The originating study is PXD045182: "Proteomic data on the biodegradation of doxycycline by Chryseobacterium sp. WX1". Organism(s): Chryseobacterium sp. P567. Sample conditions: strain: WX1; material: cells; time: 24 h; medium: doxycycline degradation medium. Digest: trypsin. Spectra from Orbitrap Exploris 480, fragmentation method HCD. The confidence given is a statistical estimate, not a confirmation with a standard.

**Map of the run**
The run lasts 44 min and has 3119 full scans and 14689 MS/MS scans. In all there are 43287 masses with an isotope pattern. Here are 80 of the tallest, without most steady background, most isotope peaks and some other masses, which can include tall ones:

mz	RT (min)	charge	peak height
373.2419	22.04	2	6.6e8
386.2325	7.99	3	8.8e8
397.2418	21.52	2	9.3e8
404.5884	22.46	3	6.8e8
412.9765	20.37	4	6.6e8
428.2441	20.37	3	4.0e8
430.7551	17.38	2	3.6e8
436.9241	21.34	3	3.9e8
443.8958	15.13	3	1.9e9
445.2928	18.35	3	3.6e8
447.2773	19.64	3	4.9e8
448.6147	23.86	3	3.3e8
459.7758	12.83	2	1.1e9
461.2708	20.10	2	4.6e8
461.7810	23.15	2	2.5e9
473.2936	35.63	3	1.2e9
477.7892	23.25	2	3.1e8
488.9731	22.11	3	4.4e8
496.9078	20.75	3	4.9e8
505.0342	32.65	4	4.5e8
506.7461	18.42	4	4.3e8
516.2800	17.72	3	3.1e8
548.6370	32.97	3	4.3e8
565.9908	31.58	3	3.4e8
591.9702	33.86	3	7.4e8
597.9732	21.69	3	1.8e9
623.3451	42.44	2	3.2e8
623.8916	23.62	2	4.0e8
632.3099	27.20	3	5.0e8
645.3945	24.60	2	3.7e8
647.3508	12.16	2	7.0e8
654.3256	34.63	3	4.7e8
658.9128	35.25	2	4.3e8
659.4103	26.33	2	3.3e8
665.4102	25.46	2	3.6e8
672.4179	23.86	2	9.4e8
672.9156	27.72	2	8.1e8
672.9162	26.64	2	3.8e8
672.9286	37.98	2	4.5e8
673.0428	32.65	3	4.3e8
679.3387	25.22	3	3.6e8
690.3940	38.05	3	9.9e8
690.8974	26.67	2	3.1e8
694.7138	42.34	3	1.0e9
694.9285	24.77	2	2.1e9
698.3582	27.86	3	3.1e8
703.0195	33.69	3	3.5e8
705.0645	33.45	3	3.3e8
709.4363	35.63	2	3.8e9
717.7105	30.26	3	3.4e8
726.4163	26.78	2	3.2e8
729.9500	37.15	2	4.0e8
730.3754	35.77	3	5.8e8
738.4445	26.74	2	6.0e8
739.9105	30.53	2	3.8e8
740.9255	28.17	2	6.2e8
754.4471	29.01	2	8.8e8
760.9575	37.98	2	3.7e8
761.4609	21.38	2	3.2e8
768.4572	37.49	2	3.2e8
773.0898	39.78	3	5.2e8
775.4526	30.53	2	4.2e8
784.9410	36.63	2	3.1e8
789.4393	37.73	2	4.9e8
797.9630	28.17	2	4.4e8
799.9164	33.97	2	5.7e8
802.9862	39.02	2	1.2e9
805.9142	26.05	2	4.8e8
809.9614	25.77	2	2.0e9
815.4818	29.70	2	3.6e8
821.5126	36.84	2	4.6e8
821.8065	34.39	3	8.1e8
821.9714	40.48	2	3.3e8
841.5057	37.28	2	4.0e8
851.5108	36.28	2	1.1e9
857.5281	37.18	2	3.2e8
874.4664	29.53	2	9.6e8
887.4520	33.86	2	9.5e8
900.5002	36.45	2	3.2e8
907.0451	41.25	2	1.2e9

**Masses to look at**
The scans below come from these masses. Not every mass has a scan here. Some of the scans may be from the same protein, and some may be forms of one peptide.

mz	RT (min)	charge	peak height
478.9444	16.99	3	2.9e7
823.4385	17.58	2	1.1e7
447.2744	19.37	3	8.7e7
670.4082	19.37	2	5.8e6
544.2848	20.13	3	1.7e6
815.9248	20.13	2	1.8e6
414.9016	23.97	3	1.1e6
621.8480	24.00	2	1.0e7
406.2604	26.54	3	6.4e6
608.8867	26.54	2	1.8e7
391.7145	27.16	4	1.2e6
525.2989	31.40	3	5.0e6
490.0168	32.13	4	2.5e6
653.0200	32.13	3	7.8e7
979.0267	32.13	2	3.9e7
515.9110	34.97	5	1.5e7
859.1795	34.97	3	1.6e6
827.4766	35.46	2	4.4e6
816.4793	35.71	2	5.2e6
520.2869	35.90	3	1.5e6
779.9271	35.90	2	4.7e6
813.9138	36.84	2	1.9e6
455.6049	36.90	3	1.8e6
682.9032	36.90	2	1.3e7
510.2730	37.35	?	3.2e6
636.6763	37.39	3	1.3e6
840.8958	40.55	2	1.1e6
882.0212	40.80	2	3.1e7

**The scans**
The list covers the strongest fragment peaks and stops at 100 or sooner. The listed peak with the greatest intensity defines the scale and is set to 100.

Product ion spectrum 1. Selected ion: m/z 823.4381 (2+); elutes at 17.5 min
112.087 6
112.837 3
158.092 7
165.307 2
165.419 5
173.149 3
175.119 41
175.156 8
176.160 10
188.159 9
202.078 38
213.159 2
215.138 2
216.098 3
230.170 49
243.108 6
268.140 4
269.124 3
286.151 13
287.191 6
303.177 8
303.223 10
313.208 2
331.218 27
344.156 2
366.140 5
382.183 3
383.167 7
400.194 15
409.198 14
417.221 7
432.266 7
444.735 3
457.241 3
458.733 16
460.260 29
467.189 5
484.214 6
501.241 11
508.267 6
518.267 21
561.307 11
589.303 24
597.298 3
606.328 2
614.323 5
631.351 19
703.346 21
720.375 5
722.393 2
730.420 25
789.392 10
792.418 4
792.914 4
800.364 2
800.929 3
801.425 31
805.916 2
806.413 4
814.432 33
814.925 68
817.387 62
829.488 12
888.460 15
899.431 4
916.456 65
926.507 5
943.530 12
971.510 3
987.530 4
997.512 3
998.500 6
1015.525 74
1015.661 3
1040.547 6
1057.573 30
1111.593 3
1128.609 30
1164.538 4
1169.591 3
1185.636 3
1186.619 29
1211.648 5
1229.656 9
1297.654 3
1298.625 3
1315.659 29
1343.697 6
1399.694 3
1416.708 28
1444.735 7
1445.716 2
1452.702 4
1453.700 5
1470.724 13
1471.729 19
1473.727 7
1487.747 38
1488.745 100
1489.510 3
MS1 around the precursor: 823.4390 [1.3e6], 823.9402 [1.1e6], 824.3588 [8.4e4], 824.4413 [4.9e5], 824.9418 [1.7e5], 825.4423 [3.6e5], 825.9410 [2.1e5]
Top candidate: [+229.1629]-TEENNVVITNQR
Est. probability: 99%
Alternative assignments: none
What each peak is:
y(1): 175.119
y(2): 303.177
y(3): 417.221
y(4): 518.267
y(5): 631.351
y(6): 730.420
y(7): 829.488
y(8): 943.530
y(9): 1057.573
y(10): 1186.619
y(11): 1315.659
b(1): 331.218
b(2): 460.260
b(3): 589.303
b(4): 703.346
b(5): 817.387
b(6): 916.456
b(7): 1015.525
b(8): 1128.609
b(9): 1229.656
b(10): 1343.697
y(1)-NH3: 158.092
y(2)-NH3: 286.151
y(3)-NH3: 400.194
y(4)-NH3: 501.241
y(5)-NH3: 614.323
y(8)-NH3: 926.507
y(9)-NH3: 1040.547
y(10)-NH3: 1169.591
y(11)-H2O: 1297.654
y(11)-NH3: 1298.625
b(5)-NH3: 800.364
b(6)-NH3: 899.431
b(7)-H2O: 997.512
b(7)-NH3: 998.500
b(9)-H2O: 1211.648
a(1): 303.223
a(2): 432.266
a(3): 561.307
a(5): 789.392
a(6): 888.460
a(7): 987.530
p-H2O++: 814.432
p-NH3++: 814.925
int VI: 213.159
int IT: 215.138
int TN: 216.098
int NQ: 243.108
int TNQ: 344.156
int ITNQ: 457.241
imm R-NH3: 112.087
cleaved tag: 230.170

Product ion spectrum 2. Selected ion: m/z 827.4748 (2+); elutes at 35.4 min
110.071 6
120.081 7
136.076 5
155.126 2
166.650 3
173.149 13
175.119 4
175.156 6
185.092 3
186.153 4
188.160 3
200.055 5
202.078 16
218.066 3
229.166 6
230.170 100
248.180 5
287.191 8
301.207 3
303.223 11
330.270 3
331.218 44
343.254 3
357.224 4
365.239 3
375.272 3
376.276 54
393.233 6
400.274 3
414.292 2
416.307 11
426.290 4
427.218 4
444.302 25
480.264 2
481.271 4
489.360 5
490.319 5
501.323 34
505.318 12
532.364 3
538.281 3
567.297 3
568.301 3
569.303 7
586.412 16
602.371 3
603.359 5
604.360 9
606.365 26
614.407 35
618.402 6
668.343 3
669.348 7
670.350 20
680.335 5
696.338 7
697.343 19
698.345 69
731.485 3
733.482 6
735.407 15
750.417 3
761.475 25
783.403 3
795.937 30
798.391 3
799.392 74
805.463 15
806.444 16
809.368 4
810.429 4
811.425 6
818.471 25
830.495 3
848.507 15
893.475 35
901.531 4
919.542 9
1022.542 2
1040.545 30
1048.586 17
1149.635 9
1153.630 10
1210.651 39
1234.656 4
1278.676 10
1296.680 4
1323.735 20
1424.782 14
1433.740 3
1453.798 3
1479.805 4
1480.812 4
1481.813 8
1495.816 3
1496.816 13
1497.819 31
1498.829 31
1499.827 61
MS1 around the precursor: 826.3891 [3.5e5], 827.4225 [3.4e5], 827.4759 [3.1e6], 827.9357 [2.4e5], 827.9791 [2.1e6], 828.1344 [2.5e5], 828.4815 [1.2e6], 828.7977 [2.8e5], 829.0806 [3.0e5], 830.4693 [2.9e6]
Top candidate: [+229.1629]-TIGLFSAETEK[+229.1629]
Est. probability: 99%
Alternative assignments: none
What each peak is:
y(1): 376.276
y(2): 505.318
y(3): 606.365
y(4): 735.407
y(5): 806.444
y(6): 893.475
y(7): 1040.545
y(8): 1153.630
y(9): 1210.651
y(10): 1323.735
b(1): 331.218
b(2): 444.302
b(3): 501.323
b(4): 614.407
b(5): 761.475
b(6): 848.507
b(7): 919.542
b(8): 1048.586
b(9): 1149.635
b(10): 1278.676
y(7)-H2O: 1022.542
b(2)-H2O: 426.290
b(6)-H2O: 830.495
b(7)-H2O: 901.531
a(1): 303.223
a(2): 416.307
a(4): 586.412
a(5): 733.482
p-H2O++: 818.471
imm F: 120.081
cleaved tag: 230.170

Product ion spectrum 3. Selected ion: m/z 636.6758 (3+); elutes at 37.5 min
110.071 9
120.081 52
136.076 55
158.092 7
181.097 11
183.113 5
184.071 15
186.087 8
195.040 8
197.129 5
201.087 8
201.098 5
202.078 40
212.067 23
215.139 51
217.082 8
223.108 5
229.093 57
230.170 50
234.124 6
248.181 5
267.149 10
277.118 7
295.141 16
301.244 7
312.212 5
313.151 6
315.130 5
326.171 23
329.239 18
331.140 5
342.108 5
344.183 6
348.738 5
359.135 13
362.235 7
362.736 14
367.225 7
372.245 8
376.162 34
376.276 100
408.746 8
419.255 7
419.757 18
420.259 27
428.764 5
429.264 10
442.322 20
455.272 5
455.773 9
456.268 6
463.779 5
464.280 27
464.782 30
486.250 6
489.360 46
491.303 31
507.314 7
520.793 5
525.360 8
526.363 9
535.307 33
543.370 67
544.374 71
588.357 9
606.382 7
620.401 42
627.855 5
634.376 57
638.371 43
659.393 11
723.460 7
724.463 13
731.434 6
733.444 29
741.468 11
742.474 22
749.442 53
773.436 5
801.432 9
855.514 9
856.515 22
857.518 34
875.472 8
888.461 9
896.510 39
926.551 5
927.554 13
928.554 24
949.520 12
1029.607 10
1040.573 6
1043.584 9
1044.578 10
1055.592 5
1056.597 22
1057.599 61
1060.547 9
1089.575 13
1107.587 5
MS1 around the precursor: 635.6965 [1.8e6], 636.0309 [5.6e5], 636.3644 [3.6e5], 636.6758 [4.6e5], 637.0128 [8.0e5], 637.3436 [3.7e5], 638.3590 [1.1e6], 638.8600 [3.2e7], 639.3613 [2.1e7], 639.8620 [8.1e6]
Top candidate: [+229.1629]-TGFVVTDASYFDK[+229.1629]
Est. probability: 98%
Alternative assignments: none
What each peak is:
y(1): 376.276
y(2): 491.303
y(3): 638.371
y(4): 801.432
y(5): 888.461
b(3): 535.307
b(4): 634.376
b(5): 733.444
b(7): 949.520
b(9): 1107.587
b(9)-H2O: 1089.575
a(3): 507.314
a(4): 606.382
imm F: 120.081
imm Y: 136.076
cleaved tag: 230.170

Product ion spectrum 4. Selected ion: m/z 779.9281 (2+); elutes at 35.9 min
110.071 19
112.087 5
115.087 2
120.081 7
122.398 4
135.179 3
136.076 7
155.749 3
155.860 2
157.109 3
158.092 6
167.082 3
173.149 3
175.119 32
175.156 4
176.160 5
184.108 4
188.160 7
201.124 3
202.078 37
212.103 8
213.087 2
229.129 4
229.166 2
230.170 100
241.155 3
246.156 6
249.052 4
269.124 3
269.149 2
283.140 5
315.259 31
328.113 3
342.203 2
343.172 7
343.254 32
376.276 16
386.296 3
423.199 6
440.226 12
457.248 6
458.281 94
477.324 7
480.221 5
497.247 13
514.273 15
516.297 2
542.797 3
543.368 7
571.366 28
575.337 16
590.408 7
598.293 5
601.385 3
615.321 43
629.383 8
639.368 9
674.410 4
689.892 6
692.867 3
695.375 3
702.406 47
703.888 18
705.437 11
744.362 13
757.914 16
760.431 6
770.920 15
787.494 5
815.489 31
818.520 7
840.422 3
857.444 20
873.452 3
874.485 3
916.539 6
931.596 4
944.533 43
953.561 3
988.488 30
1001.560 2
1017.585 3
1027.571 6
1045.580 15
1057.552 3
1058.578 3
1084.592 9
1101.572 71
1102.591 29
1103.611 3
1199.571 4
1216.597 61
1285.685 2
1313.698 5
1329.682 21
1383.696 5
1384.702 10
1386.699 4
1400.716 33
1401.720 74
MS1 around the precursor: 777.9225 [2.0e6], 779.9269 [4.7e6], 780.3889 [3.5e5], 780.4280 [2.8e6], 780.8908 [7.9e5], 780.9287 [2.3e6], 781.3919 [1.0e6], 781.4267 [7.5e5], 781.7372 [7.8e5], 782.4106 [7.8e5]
Top candidate: [+229.1629]-IDIMLETGPNAR
Est. probability: 99%
Alternative assignments: none
What each peak is:
y(1): 175.119
y(2): 246.156
y(4): 457.248
y(5): 514.273
y(6): 615.321
y(7): 744.362
y(8): 857.444
y(9): 988.488
y(10): 1101.572
y(11): 1216.597
b(1): 343.254
b(2): 458.281
b(3): 571.366
b(4): 702.406
b(5): 815.489
b(6): 944.533
b(7): 1045.580
b(10): 1313.698
y(1)-H2O: 157.109
y(1)-NH3: 158.092
y(2)-NH3: 229.129
y(3)-NH3: 343.172
y(4)-NH3: 440.226
y(5)-NH3: 497.247
y(6)-NH3: 598.293
y(8)-NH3: 840.422
y(11)-NH3: 1199.571
b(7)-H2O: 1027.571
b(8)-H2O: 1084.592
a(1): 315.259
a(3): 543.368
a(4): 674.410
a(5): 787.494
a(6): 916.539
a(7): 1017.585
p-H2O++: 770.920
int PN-CO: 184.108
int PN: 212.103
int GPN: 269.124
int PNA: 283.140
imm R-NH3: 112.087
cleaved tag: 230.170

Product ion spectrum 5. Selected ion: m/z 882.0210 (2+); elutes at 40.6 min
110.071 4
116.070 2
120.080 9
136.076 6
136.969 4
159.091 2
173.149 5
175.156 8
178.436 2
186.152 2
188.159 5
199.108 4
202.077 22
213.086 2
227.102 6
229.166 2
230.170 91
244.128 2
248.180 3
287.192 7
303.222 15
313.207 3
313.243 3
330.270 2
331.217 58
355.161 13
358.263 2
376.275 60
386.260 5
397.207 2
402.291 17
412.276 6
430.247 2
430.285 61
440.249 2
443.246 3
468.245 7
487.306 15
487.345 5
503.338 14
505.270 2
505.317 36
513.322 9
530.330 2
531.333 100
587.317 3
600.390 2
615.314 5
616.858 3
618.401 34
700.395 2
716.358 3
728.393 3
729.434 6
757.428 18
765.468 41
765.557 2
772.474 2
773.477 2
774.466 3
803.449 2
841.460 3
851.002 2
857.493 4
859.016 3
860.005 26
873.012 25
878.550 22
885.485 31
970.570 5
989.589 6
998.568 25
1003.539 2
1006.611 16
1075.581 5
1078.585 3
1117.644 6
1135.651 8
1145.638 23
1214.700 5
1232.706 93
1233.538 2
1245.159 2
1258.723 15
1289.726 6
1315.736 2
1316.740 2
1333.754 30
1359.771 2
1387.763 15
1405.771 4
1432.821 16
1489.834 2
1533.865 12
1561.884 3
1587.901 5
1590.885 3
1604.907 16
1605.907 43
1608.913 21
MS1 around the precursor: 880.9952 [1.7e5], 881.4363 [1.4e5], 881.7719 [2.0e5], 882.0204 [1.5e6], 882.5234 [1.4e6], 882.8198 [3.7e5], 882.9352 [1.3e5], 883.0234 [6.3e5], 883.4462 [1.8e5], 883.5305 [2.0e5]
Top candidate: [+229.1629]-TVTPEQLFLEK[+229.1629]
Est. probability: 99%
Alternative assignments: none
What each peak is:
y(1): 376.275
y(2): 505.317
y(3): 618.401
y(4): 765.468
y(5): 878.550
y(6): 1006.611
y(7): 1135.651
y(8): 1232.706
y(8)++: 616.858
y(9): 1333.754
y(10): 1432.821
b(1): 331.217
b(2): 430.285
b(3): 531.333
b(5): 757.428
b(6): 885.485
b(7): 998.568
b(8): 1145.638
b(9): 1258.723
b(10): 1387.763
y(1)-H2O: 358.263
y(2)-H2O: 487.306
y(3)-H2O: 600.390
y(6)-NH3: 989.589
y(7)-H2O: 1117.644
y(8)-H2O: 1214.700
y(9)-H2O: 1315.736
b(2)-H2O: 412.276
b(3)-H2O: 513.322
a(1): 303.222
a(2): 402.291
a(3): 503.338
a(5): 729.434
a(6): 857.493
a(7): 970.570
a(10): 1359.771
p-H2O++: 873.012
int TP: 199.108
int PE: 227.102
int PEQ: 355.161
int PEQL: 468.245
int PEQLF: 615.314
int PEQLFL: 728.393
imm F: 120.080
cleaved tag: 230.170
y(9)-H2O 13C: 1316.740

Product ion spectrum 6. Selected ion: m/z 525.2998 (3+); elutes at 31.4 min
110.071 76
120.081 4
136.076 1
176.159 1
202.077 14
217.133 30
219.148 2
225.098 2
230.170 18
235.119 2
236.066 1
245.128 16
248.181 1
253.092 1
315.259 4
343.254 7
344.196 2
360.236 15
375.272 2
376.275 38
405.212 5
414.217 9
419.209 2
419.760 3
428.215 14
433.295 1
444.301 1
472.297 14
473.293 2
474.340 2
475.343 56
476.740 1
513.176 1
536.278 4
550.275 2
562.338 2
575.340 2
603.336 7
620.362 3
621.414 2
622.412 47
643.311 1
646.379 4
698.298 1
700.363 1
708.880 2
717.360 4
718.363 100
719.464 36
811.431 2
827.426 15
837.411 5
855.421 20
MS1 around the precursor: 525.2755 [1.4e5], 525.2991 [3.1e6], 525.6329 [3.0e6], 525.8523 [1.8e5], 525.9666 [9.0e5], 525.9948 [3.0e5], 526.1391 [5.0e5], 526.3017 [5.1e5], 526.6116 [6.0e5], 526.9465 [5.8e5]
Top candidate: [+229.1629]-IEMDHPFVK[+229.1629]
Est. probability: 99%
Alternative assignments: none
What each peak is:
y(1): 376.275
y(2): 475.343
y(3): 622.412
y(4): 719.464
y(4)++: 360.236
b(1): 343.254
b(2): 472.297
b(3): 603.336
b(4): 718.363
b(5): 855.421
b(5)++: 428.215
b(6)++: 476.740
b(7)++: 550.275
b(5)-H2O: 837.411
b(5)-H2O++: 419.209
a(1): 315.259
a(2): 444.301
a(3): 575.340
a(5): 827.426
int PF-CO: 217.133
int DH-CO: 225.098
int HP: 235.119
int PF: 245.128
int DH: 253.092
int PFV: 344.196
int EMDH: 513.176
imm H: 110.071
imm F: 120.081
cleaved tag: 230.170

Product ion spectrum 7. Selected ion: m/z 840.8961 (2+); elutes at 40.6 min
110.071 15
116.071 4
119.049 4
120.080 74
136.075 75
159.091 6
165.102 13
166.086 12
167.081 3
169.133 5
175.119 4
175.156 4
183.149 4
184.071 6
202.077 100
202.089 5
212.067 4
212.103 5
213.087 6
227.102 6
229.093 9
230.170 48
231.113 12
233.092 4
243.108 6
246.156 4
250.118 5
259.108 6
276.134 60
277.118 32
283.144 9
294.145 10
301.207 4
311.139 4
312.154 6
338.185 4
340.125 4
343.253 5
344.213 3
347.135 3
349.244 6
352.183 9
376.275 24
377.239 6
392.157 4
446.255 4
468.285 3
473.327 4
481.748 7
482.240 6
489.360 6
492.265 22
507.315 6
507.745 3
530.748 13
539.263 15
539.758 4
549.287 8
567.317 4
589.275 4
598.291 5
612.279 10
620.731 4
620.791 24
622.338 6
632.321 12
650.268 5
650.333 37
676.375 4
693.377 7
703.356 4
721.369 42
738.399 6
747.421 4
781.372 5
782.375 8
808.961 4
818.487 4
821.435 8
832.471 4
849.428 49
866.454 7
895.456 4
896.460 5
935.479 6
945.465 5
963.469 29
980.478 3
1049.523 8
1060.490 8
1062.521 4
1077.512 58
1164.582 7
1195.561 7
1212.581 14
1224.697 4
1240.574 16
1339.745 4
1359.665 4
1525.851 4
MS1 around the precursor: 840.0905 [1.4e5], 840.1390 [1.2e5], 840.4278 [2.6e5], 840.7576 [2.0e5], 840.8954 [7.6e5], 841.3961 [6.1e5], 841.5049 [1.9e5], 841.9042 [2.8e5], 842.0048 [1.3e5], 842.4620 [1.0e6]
Top candidate: [+229.1629]-FDGTAQNNYFQF
Est. probability: 99%
Alternative assignments: none
What each peak is:
y(1): 166.086
y(2): 294.145
b(1): 377.239
b(2): 492.265
b(3): 549.287
b(4): 650.333
b(5): 721.369
b(6): 849.428
b(7): 963.469
b(8): 1077.512
b(9): 1240.574
y(2)-H2O: 276.134
y(2)-NH3: 277.118
b(4)-H2O: 632.321
b(5)-H2O: 703.356
b(7)-H2O: 945.465
b(8)-NH3: 1060.490
a(1): 349.244
a(4): 622.338
a(5): 693.377
a(6): 821.435
a(7): 935.479
a(8): 1049.523
a(9): 1212.581
int NN: 229.093
int QN: 243.108
int YF-CO: 283.144
int YF: 311.139
int NNY: 392.157
imm F: 120.080
imm Y: 136.075
cleaved tag: 230.170

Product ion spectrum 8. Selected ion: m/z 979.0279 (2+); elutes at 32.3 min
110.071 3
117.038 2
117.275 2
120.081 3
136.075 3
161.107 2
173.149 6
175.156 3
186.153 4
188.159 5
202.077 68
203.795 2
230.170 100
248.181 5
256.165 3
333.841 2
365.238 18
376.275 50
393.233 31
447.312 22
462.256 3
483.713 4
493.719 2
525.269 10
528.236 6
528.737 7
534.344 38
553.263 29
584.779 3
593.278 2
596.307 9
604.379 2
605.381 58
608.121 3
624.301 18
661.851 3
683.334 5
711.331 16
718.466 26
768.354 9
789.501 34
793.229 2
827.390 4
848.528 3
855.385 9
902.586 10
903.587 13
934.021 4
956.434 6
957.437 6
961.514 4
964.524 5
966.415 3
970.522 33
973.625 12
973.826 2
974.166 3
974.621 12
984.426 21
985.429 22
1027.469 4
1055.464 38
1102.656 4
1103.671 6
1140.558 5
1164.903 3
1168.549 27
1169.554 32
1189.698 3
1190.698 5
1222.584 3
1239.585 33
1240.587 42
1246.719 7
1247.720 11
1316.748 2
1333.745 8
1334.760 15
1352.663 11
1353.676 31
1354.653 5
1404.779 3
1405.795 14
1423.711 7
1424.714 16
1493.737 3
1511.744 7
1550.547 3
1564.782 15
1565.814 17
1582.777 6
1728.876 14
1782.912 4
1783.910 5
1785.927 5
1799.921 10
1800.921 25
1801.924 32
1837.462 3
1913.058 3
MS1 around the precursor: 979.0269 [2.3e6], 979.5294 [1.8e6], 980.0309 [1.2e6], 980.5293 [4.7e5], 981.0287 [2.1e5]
Top candidate: [+229.1629]-YC[+57.0215]ASGSEAIAIASAK[+229.1629]
Est. probability: 99%
Alternative assignments: none
What each peak is:
y(1): 376.275
y(2): 447.312
y(3): 534.344
y(4): 605.381
y(5): 718.466
y(6): 789.501
y(7): 902.586
y(8): 973.625
y(9): 1102.656
y(10): 1189.698
y(11): 1246.719
y(12): 1333.745
y(13): 1404.779
b(1): 393.233
b(2): 553.263
b(3): 624.301
b(4): 711.331
b(5): 768.354
b(6): 855.385
b(7): 984.426
b(8): 1055.464
b(9): 1168.549
b(10): 1239.585
b(11): 1352.663
b(12): 1423.711
b(7)-H2O: 966.415
a(1): 365.238
a(2): 525.269
a(3): 596.307
a(4): 683.334
a(6): 827.390
a(7): 956.434
a(8): 1027.469
a(9): 1140.558
int AIA: 256.165
imm Y: 136.075
cleaved tag: 230.170
a(7) 13C: 957.437
y(8) 13C: 974.621
b(7) 13C: 985.429
b(9) 13C: 1169.554
b(10) 13C: 1240.587

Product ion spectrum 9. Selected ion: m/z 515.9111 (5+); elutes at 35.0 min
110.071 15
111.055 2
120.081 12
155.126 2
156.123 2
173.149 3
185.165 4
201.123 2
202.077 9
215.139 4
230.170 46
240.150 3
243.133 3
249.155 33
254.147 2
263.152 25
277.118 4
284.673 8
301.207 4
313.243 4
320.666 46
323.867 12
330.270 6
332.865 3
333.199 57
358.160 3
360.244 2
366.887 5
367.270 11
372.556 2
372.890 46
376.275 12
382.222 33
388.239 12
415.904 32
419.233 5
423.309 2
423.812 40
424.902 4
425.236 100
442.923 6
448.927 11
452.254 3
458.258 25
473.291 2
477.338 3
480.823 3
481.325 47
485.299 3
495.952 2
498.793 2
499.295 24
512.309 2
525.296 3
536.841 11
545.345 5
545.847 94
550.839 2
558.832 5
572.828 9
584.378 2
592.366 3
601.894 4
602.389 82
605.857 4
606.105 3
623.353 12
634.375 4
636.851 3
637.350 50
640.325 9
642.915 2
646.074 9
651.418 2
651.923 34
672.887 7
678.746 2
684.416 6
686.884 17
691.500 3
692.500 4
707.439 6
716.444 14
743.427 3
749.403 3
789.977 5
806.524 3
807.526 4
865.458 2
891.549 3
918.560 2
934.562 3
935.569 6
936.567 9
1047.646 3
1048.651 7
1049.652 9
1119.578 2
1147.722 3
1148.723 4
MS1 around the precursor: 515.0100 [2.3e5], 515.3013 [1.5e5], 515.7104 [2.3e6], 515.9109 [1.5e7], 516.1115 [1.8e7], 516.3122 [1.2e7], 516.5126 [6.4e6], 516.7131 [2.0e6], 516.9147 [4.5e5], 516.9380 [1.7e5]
Top candidate: [+229.1629]-ASHDK[+229.1629]FEVLEDLK[+229.1629]K[+229.1629]
Est. probability: 99%
Alternative assignments: none
What each peak is:
y(1): 376.275
y(2)++: 367.270
y(3)++: 423.812
y(4)++: 481.325
y(5)++: 545.847
y(6)++: 602.389
y(7)++: 651.923
y(8)++: 716.444
y(9)++: 789.977
y(10)+++: 646.074
y(11)+++: 684.416
b(1): 301.207
b(2): 388.239
b(3): 525.296
b(3)++: 263.152
b(4): 640.325
b(4)++: 320.666
b(5)++: 499.295
b(5)+++: 333.199
b(6)++: 572.828
b(6)+++: 382.222
b(7)++: 637.350
b(7)+++: 425.236
b(8)++: 686.884
b(8)+++: 458.258
b(9)++: 743.427
b(9)+++: 495.952
b(11)++: 865.458
y(5)-H2O++: 536.841
y(7)-H2O++: 642.915
y(8)-H2O++: 707.439
b(3)-H2O++: 254.147
a(2): 360.244
p-H2O^5: 512.309
int LE-CO: 215.139
int LE: 243.133
int FE: 277.118
int LED: 358.160
int DK[+229.1629]: 473.291
int K[+229.1629]FE: 634.375
int DK[+229.1629]FE: 749.403
imm H: 110.071
imm F: 120.081
cleaved tag: 230.170

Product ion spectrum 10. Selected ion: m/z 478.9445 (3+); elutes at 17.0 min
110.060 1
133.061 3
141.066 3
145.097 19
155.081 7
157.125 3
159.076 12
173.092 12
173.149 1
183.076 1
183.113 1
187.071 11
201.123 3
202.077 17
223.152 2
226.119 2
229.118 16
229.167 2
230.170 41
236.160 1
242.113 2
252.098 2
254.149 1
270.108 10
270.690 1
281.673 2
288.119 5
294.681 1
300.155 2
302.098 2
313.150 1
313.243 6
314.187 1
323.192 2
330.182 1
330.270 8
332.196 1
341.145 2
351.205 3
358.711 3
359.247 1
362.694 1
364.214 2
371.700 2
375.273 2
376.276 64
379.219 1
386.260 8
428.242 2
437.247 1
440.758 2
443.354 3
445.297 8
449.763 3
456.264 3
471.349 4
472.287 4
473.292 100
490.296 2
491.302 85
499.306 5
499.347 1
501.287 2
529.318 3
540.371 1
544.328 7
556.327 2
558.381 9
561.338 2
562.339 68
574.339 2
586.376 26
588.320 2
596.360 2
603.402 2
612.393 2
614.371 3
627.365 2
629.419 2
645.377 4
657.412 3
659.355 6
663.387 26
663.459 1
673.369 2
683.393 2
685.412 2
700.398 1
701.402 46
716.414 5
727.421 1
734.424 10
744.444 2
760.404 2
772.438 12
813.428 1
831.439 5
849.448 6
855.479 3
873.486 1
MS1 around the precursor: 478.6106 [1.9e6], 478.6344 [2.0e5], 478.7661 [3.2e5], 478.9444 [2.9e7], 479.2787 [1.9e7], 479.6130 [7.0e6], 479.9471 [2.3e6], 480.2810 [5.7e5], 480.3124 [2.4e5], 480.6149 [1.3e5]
Top candidate: [+229.1629]-TAQEITGEK[+229.1629]
Est. probability: 30%
Alternative assignments: none
What each peak is:
y(1): 376.276
y(3): 562.339
y(3)++: 281.673
y(4): 663.387
y(4)++: 332.196
b(4): 659.355
b(5): 772.438
b(6): 873.486
y(1)-NH3: 359.247
y(3)-H2O: 544.328
y(4)-H2O: 645.377
y(4)-H2O++: 323.192
b(6)-H2O: 855.479
a(5): 744.444
int TGE-H2O: 270.108
int TGE: 288.119
cleaved tag: 230.170

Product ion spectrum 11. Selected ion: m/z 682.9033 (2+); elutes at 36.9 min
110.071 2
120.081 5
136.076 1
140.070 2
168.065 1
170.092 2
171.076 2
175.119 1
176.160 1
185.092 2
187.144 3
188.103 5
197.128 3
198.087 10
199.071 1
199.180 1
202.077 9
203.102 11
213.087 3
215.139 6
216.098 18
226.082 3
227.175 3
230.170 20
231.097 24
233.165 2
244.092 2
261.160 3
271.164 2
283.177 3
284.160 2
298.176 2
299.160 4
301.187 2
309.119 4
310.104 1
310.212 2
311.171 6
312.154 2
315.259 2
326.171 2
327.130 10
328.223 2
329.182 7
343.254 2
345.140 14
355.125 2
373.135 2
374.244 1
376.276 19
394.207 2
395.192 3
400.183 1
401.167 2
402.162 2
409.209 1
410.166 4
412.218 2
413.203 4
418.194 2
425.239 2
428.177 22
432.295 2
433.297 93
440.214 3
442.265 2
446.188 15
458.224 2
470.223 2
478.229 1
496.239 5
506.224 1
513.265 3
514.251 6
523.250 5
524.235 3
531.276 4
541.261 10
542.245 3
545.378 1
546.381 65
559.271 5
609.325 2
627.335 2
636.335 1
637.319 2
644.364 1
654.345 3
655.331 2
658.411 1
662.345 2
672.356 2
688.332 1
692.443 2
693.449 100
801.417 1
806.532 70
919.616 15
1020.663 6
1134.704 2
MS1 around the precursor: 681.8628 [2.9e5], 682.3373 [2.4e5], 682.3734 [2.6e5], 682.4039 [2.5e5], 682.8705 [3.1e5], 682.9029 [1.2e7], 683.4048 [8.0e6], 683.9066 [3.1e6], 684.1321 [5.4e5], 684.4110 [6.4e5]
Top candidate: TENTLLFLGK[+229.1629]
Est. probability: 99%
Alternative assignments: none
What each peak is:
y(1): 376.276
y(2): 433.297
y(3): 546.381
y(4): 693.449
y(5): 806.532
y(6): 919.616
y(7): 1020.663
y(8): 1134.704
b(2): 231.097
b(3): 345.140
b(4): 446.188
b(5): 559.271
b(6): 672.356
b(2)-H2O: 213.087
b(3)-H2O: 327.130
b(4)-H2O: 428.177
b(5)-H2O: 541.261
b(5)-NH3: 542.245
b(6)-H2O: 654.345
b(6)-NH3: 655.331
b(7)-H2O: 801.417
a(2): 203.102
a(4): 418.194
a(5): 531.276
a(6): 644.364
int TL-CO: 187.144
int NT-CO: 188.103
int TL-H2O: 197.128
int NT-H2O: 198.087
int LL-CO: 199.180
int TL: 215.139
int NT: 216.098
int EN-H2O: 226.082
int LL: 227.175
int LF-CO: 233.165
int EN: 244.092
int LF: 261.160
int TLL-H2O: 310.212
int NTL-H2O: 311.171
int TLL: 328.223
int NTL: 329.182
int LLF: 374.244
int NTLL: 442.265
int ENTL: 458.224
imm F: 120.081
cleaved tag: 230.170

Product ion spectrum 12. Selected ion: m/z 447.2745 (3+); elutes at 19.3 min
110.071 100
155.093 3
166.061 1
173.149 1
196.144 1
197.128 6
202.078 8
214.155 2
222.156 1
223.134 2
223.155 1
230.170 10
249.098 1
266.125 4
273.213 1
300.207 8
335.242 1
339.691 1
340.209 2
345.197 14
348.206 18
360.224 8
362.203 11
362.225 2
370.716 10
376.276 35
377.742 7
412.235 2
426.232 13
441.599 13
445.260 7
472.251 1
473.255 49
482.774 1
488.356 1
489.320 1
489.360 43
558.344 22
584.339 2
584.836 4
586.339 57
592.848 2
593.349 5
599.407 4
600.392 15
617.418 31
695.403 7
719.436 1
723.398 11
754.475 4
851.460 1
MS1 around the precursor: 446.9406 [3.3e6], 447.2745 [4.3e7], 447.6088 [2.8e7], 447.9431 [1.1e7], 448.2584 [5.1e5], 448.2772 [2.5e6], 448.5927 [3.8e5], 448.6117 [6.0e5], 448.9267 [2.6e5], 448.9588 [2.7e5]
Top candidate: [+229.1629]-DQLHQLK[+229.1629]
Est. probability: 99%
Alternative assignments: none
What each peak is:
y(1): 376.276
y(2): 489.360
y(3): 617.418
y(4): 754.475
y(4)++: 377.742
b(1): 345.197
b(2): 473.255
b(3): 586.339
b(4): 723.398
b(4)++: 362.203
b(5): 851.460
b(5)++: 426.232
b(6)++: 482.774
y(3)-H2O: 599.407
y(3)-NH3: 600.392
a(2): 445.260
a(3): 558.344
a(4): 695.403
p-NH3+++: 441.599
int HQ: 266.125
imm H: 110.071
cleaved tag: 230.170

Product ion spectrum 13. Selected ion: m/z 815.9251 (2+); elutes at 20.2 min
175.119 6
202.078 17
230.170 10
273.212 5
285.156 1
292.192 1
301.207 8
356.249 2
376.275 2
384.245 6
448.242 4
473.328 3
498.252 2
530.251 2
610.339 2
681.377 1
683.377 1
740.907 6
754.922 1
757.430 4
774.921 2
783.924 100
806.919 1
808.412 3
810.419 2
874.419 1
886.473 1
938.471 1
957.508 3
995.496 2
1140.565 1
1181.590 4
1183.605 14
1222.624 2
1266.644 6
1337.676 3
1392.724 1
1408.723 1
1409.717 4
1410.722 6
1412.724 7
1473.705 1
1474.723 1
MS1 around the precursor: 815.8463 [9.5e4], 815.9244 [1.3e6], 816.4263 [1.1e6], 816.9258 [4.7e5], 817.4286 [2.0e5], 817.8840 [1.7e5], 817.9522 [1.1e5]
Top candidate: [+229.1629]-AM[+15.9949]PEAEQGLNVAR
Est. probability: 99%
Alternative assignments: none
What each peak is:
y(1): 175.119
y(7): 757.430
y(8): 886.473
y(9): 957.508
y(11): 1183.605
b(1): 301.207
b(2): 448.242
b(6): 874.419
y(12)-CH4SO: 1266.644
b(2)-CH4SO: 384.245
b(4)-CH4SO: 610.339
b(5)-CH4SO: 681.377
b(6)-CH4SO: 810.419
b(7)-CH4SO: 938.471
b(8)-CH4SO: 995.496
b(10)-CH4SO: 1222.624
b(12)-CH4SO: 1392.724
a(1): 273.212
p-CH4SO++: 783.924
p-H2O++: 806.919
cleaved tag: 230.170

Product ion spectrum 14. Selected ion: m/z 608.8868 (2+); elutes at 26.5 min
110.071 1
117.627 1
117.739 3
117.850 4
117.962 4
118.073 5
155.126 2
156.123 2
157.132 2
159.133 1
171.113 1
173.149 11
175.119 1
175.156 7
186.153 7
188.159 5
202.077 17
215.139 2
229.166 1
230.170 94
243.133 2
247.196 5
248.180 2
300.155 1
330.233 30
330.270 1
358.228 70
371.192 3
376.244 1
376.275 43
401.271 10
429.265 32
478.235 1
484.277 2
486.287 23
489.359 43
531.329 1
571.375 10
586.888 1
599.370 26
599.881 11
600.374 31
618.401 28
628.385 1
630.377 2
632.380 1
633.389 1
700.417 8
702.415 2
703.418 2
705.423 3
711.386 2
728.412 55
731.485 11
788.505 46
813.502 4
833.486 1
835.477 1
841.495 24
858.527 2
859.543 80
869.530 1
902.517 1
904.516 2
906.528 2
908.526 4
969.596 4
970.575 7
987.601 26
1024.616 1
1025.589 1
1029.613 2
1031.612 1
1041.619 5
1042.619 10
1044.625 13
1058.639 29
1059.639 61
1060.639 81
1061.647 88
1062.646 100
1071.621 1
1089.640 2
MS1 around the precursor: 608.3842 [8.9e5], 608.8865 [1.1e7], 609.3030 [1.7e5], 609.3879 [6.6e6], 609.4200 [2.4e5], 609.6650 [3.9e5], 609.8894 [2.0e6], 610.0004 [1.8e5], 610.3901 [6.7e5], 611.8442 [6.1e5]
Top candidate: [+229.1629]-QAGLELK[+229.1629]
Est. probability: 99%
Alternative assignments: none
What each peak is:
y(1): 376.275
y(2): 489.359
y(3): 618.401
y(4): 731.485
y(5): 788.505
y(6): 859.543
b(1): 358.228
b(2): 429.265
b(3): 486.287
b(4): 599.370
b(5): 728.412
b(6): 841.495
b(5)-NH3: 711.386
a(1): 330.233
a(2): 401.271
a(4): 571.375
a(5): 700.417
a(6): 813.502
p-H2O++: 599.881
p-NH3++: 600.374
int GL: 171.113
int LE-CO: 215.139
int LE: 243.133
int GLE: 300.155
int AGLE: 371.192
cleaved tag: 230.170

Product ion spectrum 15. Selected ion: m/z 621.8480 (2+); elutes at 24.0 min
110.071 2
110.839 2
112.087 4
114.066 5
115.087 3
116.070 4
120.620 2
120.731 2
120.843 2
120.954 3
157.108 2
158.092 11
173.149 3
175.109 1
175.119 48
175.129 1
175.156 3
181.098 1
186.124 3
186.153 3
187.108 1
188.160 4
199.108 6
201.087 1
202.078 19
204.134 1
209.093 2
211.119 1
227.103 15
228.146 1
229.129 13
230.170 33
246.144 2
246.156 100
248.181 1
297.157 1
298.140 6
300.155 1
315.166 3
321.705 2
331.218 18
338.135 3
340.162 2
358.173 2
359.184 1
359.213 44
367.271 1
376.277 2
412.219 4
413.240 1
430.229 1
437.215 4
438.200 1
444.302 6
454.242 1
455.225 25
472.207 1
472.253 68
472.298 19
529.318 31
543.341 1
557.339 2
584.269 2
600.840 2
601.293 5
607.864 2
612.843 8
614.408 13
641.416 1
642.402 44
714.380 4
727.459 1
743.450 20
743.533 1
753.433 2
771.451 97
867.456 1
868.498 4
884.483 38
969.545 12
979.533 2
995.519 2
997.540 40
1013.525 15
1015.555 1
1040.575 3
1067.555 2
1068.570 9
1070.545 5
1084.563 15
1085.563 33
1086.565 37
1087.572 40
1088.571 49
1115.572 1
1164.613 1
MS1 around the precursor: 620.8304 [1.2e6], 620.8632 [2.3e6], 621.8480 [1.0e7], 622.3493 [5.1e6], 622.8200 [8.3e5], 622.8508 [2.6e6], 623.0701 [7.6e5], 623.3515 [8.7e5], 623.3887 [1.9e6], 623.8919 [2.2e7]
Top candidate: [+229.1629]-ELGLEPEAR
Est. probability: 99%
Alternative assignments: none
What each peak is:
y(1): 175.119
y(2): 246.156
y(4): 472.253
y(5): 601.293
y(6): 714.380
y(8): 884.483
b(1): 359.213
b(2): 472.298
b(3): 529.318
b(4): 642.402
b(5): 771.451
b(6): 868.498
b(7): 997.540
b(8): 1068.570
y(1)-H2O: 157.108
y(1)-NH3: 158.092
y(2)-H2O: 228.146
y(2)-NH3: 229.129
y(3)-NH3: 358.173
y(4)-H2O: 454.242
y(4)-NH3: 455.225
y(5)-NH3: 584.269
y(8)-NH3: 867.456
b(5)-H2O: 753.433
b(7)-H2O: 979.533
a(1): 331.218
a(2): 444.302
a(4): 614.408
a(5): 743.450
a(7): 969.545
p-H2O++: 612.843
int EP-CO: 199.108
int EA: 201.087
int EP-H2O: 209.093
int EP: 227.103
int PEA: 298.140
int GLE: 300.155
int LGLE: 413.240
imm R-NH3: 112.087
cleaved tag: 230.170

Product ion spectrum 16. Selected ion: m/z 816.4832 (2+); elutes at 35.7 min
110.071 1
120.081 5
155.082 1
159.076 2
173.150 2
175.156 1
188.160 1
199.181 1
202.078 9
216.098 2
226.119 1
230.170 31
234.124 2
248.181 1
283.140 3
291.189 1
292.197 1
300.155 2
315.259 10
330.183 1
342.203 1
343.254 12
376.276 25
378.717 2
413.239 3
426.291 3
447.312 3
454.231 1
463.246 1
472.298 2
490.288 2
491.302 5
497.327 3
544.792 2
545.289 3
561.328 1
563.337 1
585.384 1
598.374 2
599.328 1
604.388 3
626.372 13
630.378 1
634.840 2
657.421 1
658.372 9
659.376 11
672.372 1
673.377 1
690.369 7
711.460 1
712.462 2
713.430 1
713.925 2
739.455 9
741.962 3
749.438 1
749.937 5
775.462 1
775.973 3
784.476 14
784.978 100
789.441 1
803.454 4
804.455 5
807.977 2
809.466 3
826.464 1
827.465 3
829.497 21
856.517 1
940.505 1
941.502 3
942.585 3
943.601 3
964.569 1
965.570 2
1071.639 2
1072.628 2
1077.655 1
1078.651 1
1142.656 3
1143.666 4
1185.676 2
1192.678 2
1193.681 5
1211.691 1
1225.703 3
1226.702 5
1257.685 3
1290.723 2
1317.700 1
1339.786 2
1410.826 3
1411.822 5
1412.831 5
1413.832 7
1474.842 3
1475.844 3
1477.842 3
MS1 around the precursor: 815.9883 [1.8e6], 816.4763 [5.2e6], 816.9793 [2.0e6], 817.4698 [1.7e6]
Top candidate: [+229.1629]-LM[+15.9949]AELPQLDK[+229.1629]
Est. probability: 90%
Alternative assignments: none
What each peak is:
y(1): 376.276
y(2): 491.302
y(3): 604.388
y(5): 829.497
y(6): 942.585
y(8): 1142.656
b(1): 343.254
b(2): 490.288
b(3): 561.328
b(4): 690.369
b(5): 803.454
y(9)-CH4SO: 1225.703
b(2)-CH4SO: 426.291
b(3)-CH4SO: 497.327
b(4)-CH4SO: 626.372
b(5)-CH4SO: 739.455
b(7)-CH4SO: 964.569
b(8)-CH4SO: 1077.655
b(9)-CH4SO: 1192.678
a(1): 315.259
a(5): 775.462
p-CH4SO++: 784.476
int PQLD: 454.231
cleaved tag: 230.170
b(8)-CH4SO 13C: 1078.651

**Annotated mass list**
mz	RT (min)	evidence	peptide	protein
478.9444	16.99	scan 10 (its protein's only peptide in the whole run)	[+229.1629]-TAQEITGEK[+229.1629] (only a guess)	MobA/VirD2-like nuclease domain-containing protein (A0A0N0ZT82), if the peptide is right (rests on one peptide)
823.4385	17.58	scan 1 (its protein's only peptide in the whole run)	[+229.1629]-TEENNVVITNQR	mnmE (rests on one peptide)
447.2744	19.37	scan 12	[+229.1629]-DQLHQLK[+229.1629]	PA2169 family four-helix-bundle protein (A0A411DMF9)
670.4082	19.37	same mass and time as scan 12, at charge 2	[+229.1629]-DQLHQLK[+229.1629]	PA2169 family four-helix-bundle protein (A0A411DMF9)
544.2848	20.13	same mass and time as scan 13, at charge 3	[+229.1629]-AM[+15.9949]PEAEQGLNVAR	acetyl-CoA C-acyltransferase (A0A411DTI6)
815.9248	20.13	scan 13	[+229.1629]-AM[+15.9949]PEAEQGLNVAR	acetyl-CoA C-acyltransferase (A0A411DTI6)
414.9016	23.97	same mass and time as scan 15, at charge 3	[+229.1629]-ELGLEPEAR	acetyl-CoA C-acyltransferase (A0A411DTI6)
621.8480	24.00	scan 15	[+229.1629]-ELGLEPEAR	acetyl-CoA C-acyltransferase (A0A411DTI6)
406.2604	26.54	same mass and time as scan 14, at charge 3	[+229.1629]-QAGLELK[+229.1629]	acetyl-CoA C-acyltransferase (A0A411DTI6)
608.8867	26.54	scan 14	[+229.1629]-QAGLELK[+229.1629]	acetyl-CoA C-acyltransferase (A0A411DTI6)
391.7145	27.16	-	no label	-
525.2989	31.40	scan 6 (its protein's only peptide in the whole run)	[+229.1629]-IEMDHPFVK[+229.1629]	M20/M25/M40 family metallo-hydrolase (A0A411DKW9) (rests on one peptide)
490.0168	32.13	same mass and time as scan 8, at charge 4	[+229.1629]-YC[+57.0215]ASGSEAIAIASAK[+229.1629]	acetyl-CoA C-acyltransferase (A0A411DTI6)
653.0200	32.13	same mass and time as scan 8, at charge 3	[+229.1629]-YC[+57.0215]ASGSEAIAIASAK[+229.1629]	acetyl-CoA C-acyltransferase (A0A411DTI6)
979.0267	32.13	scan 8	[+229.1629]-YC[+57.0215]ASGSEAIAIASAK[+229.1629]	acetyl-CoA C-acyltransferase (A0A411DTI6)
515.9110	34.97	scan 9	[+229.1629]-ASHDK[+229.1629]FEVLEDLK[+229.1629]K[+229.1629]	PA2169 family four-helix-bundle protein (A0A411DMF9)
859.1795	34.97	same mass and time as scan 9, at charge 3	[+229.1629]-ASHDK[+229.1629]FEVLEDLK[+229.1629]K[+229.1629]	PA2169 family four-helix-bundle protein (A0A411DMF9)
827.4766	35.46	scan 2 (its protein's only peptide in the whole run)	[+229.1629]-TIGLFSAETEK[+229.1629]	Pyridoxal phosphate homeostasis protein (A0A411DLC6) (rests on one peptide)
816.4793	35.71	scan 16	[+229.1629]-LM[+15.9949]AELPQLDK[+229.1629]	acetyl-CoA C-acyltransferase (A0A411DTI6)
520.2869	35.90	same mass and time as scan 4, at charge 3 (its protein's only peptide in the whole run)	[+229.1629]-IDIMLETGPNAR	ruvB (rests on one peptide)
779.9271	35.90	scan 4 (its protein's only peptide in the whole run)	[+229.1629]-IDIMLETGPNAR	ruvB (rests on one peptide)
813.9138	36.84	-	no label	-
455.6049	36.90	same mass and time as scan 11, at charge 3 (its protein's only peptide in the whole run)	TENTLLFLGK[+229.1629]	Uncharacterized protein (A0A411DN66) (rests on one peptide)
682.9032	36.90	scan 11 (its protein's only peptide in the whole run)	TENTLLFLGK[+229.1629]	Uncharacterized protein (A0A411DN66) (rests on one peptide)
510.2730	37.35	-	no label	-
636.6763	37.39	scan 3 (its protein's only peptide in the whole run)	[+229.1629]-TGFVVTDASYFDK[+229.1629]	T9SS C-terminal target domain-containing protein (A0A411DMC4) (rests on one peptide)
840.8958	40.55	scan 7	[+229.1629]-FDGTAQNNYFQF	TonB-dependent receptor (A0A411DH30)
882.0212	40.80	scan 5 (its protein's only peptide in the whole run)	[+229.1629]-TVTPEQLFLEK[+229.1629]	Nitroreductase (A0A411DJU4) (rests on one peptide)

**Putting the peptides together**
- Scans 8, 13, 14, 15 and 16: 5 peptides of acetyl-CoA C-acyltransferase (EU348_21945, A0A411DTI6, Chryseobacterium indologenes). These scans cover residues 38-47, 58-70, 90-104, 266-274 and 302-308 of its 392 residues.
- Scans 9 and 12: 2 peptides of PA2169 family four-helix-bundle protein (EU348_09860, A0A411DMF9, Chryseobacterium indologenes). These scans cover residues 130-150 of its 150 residues.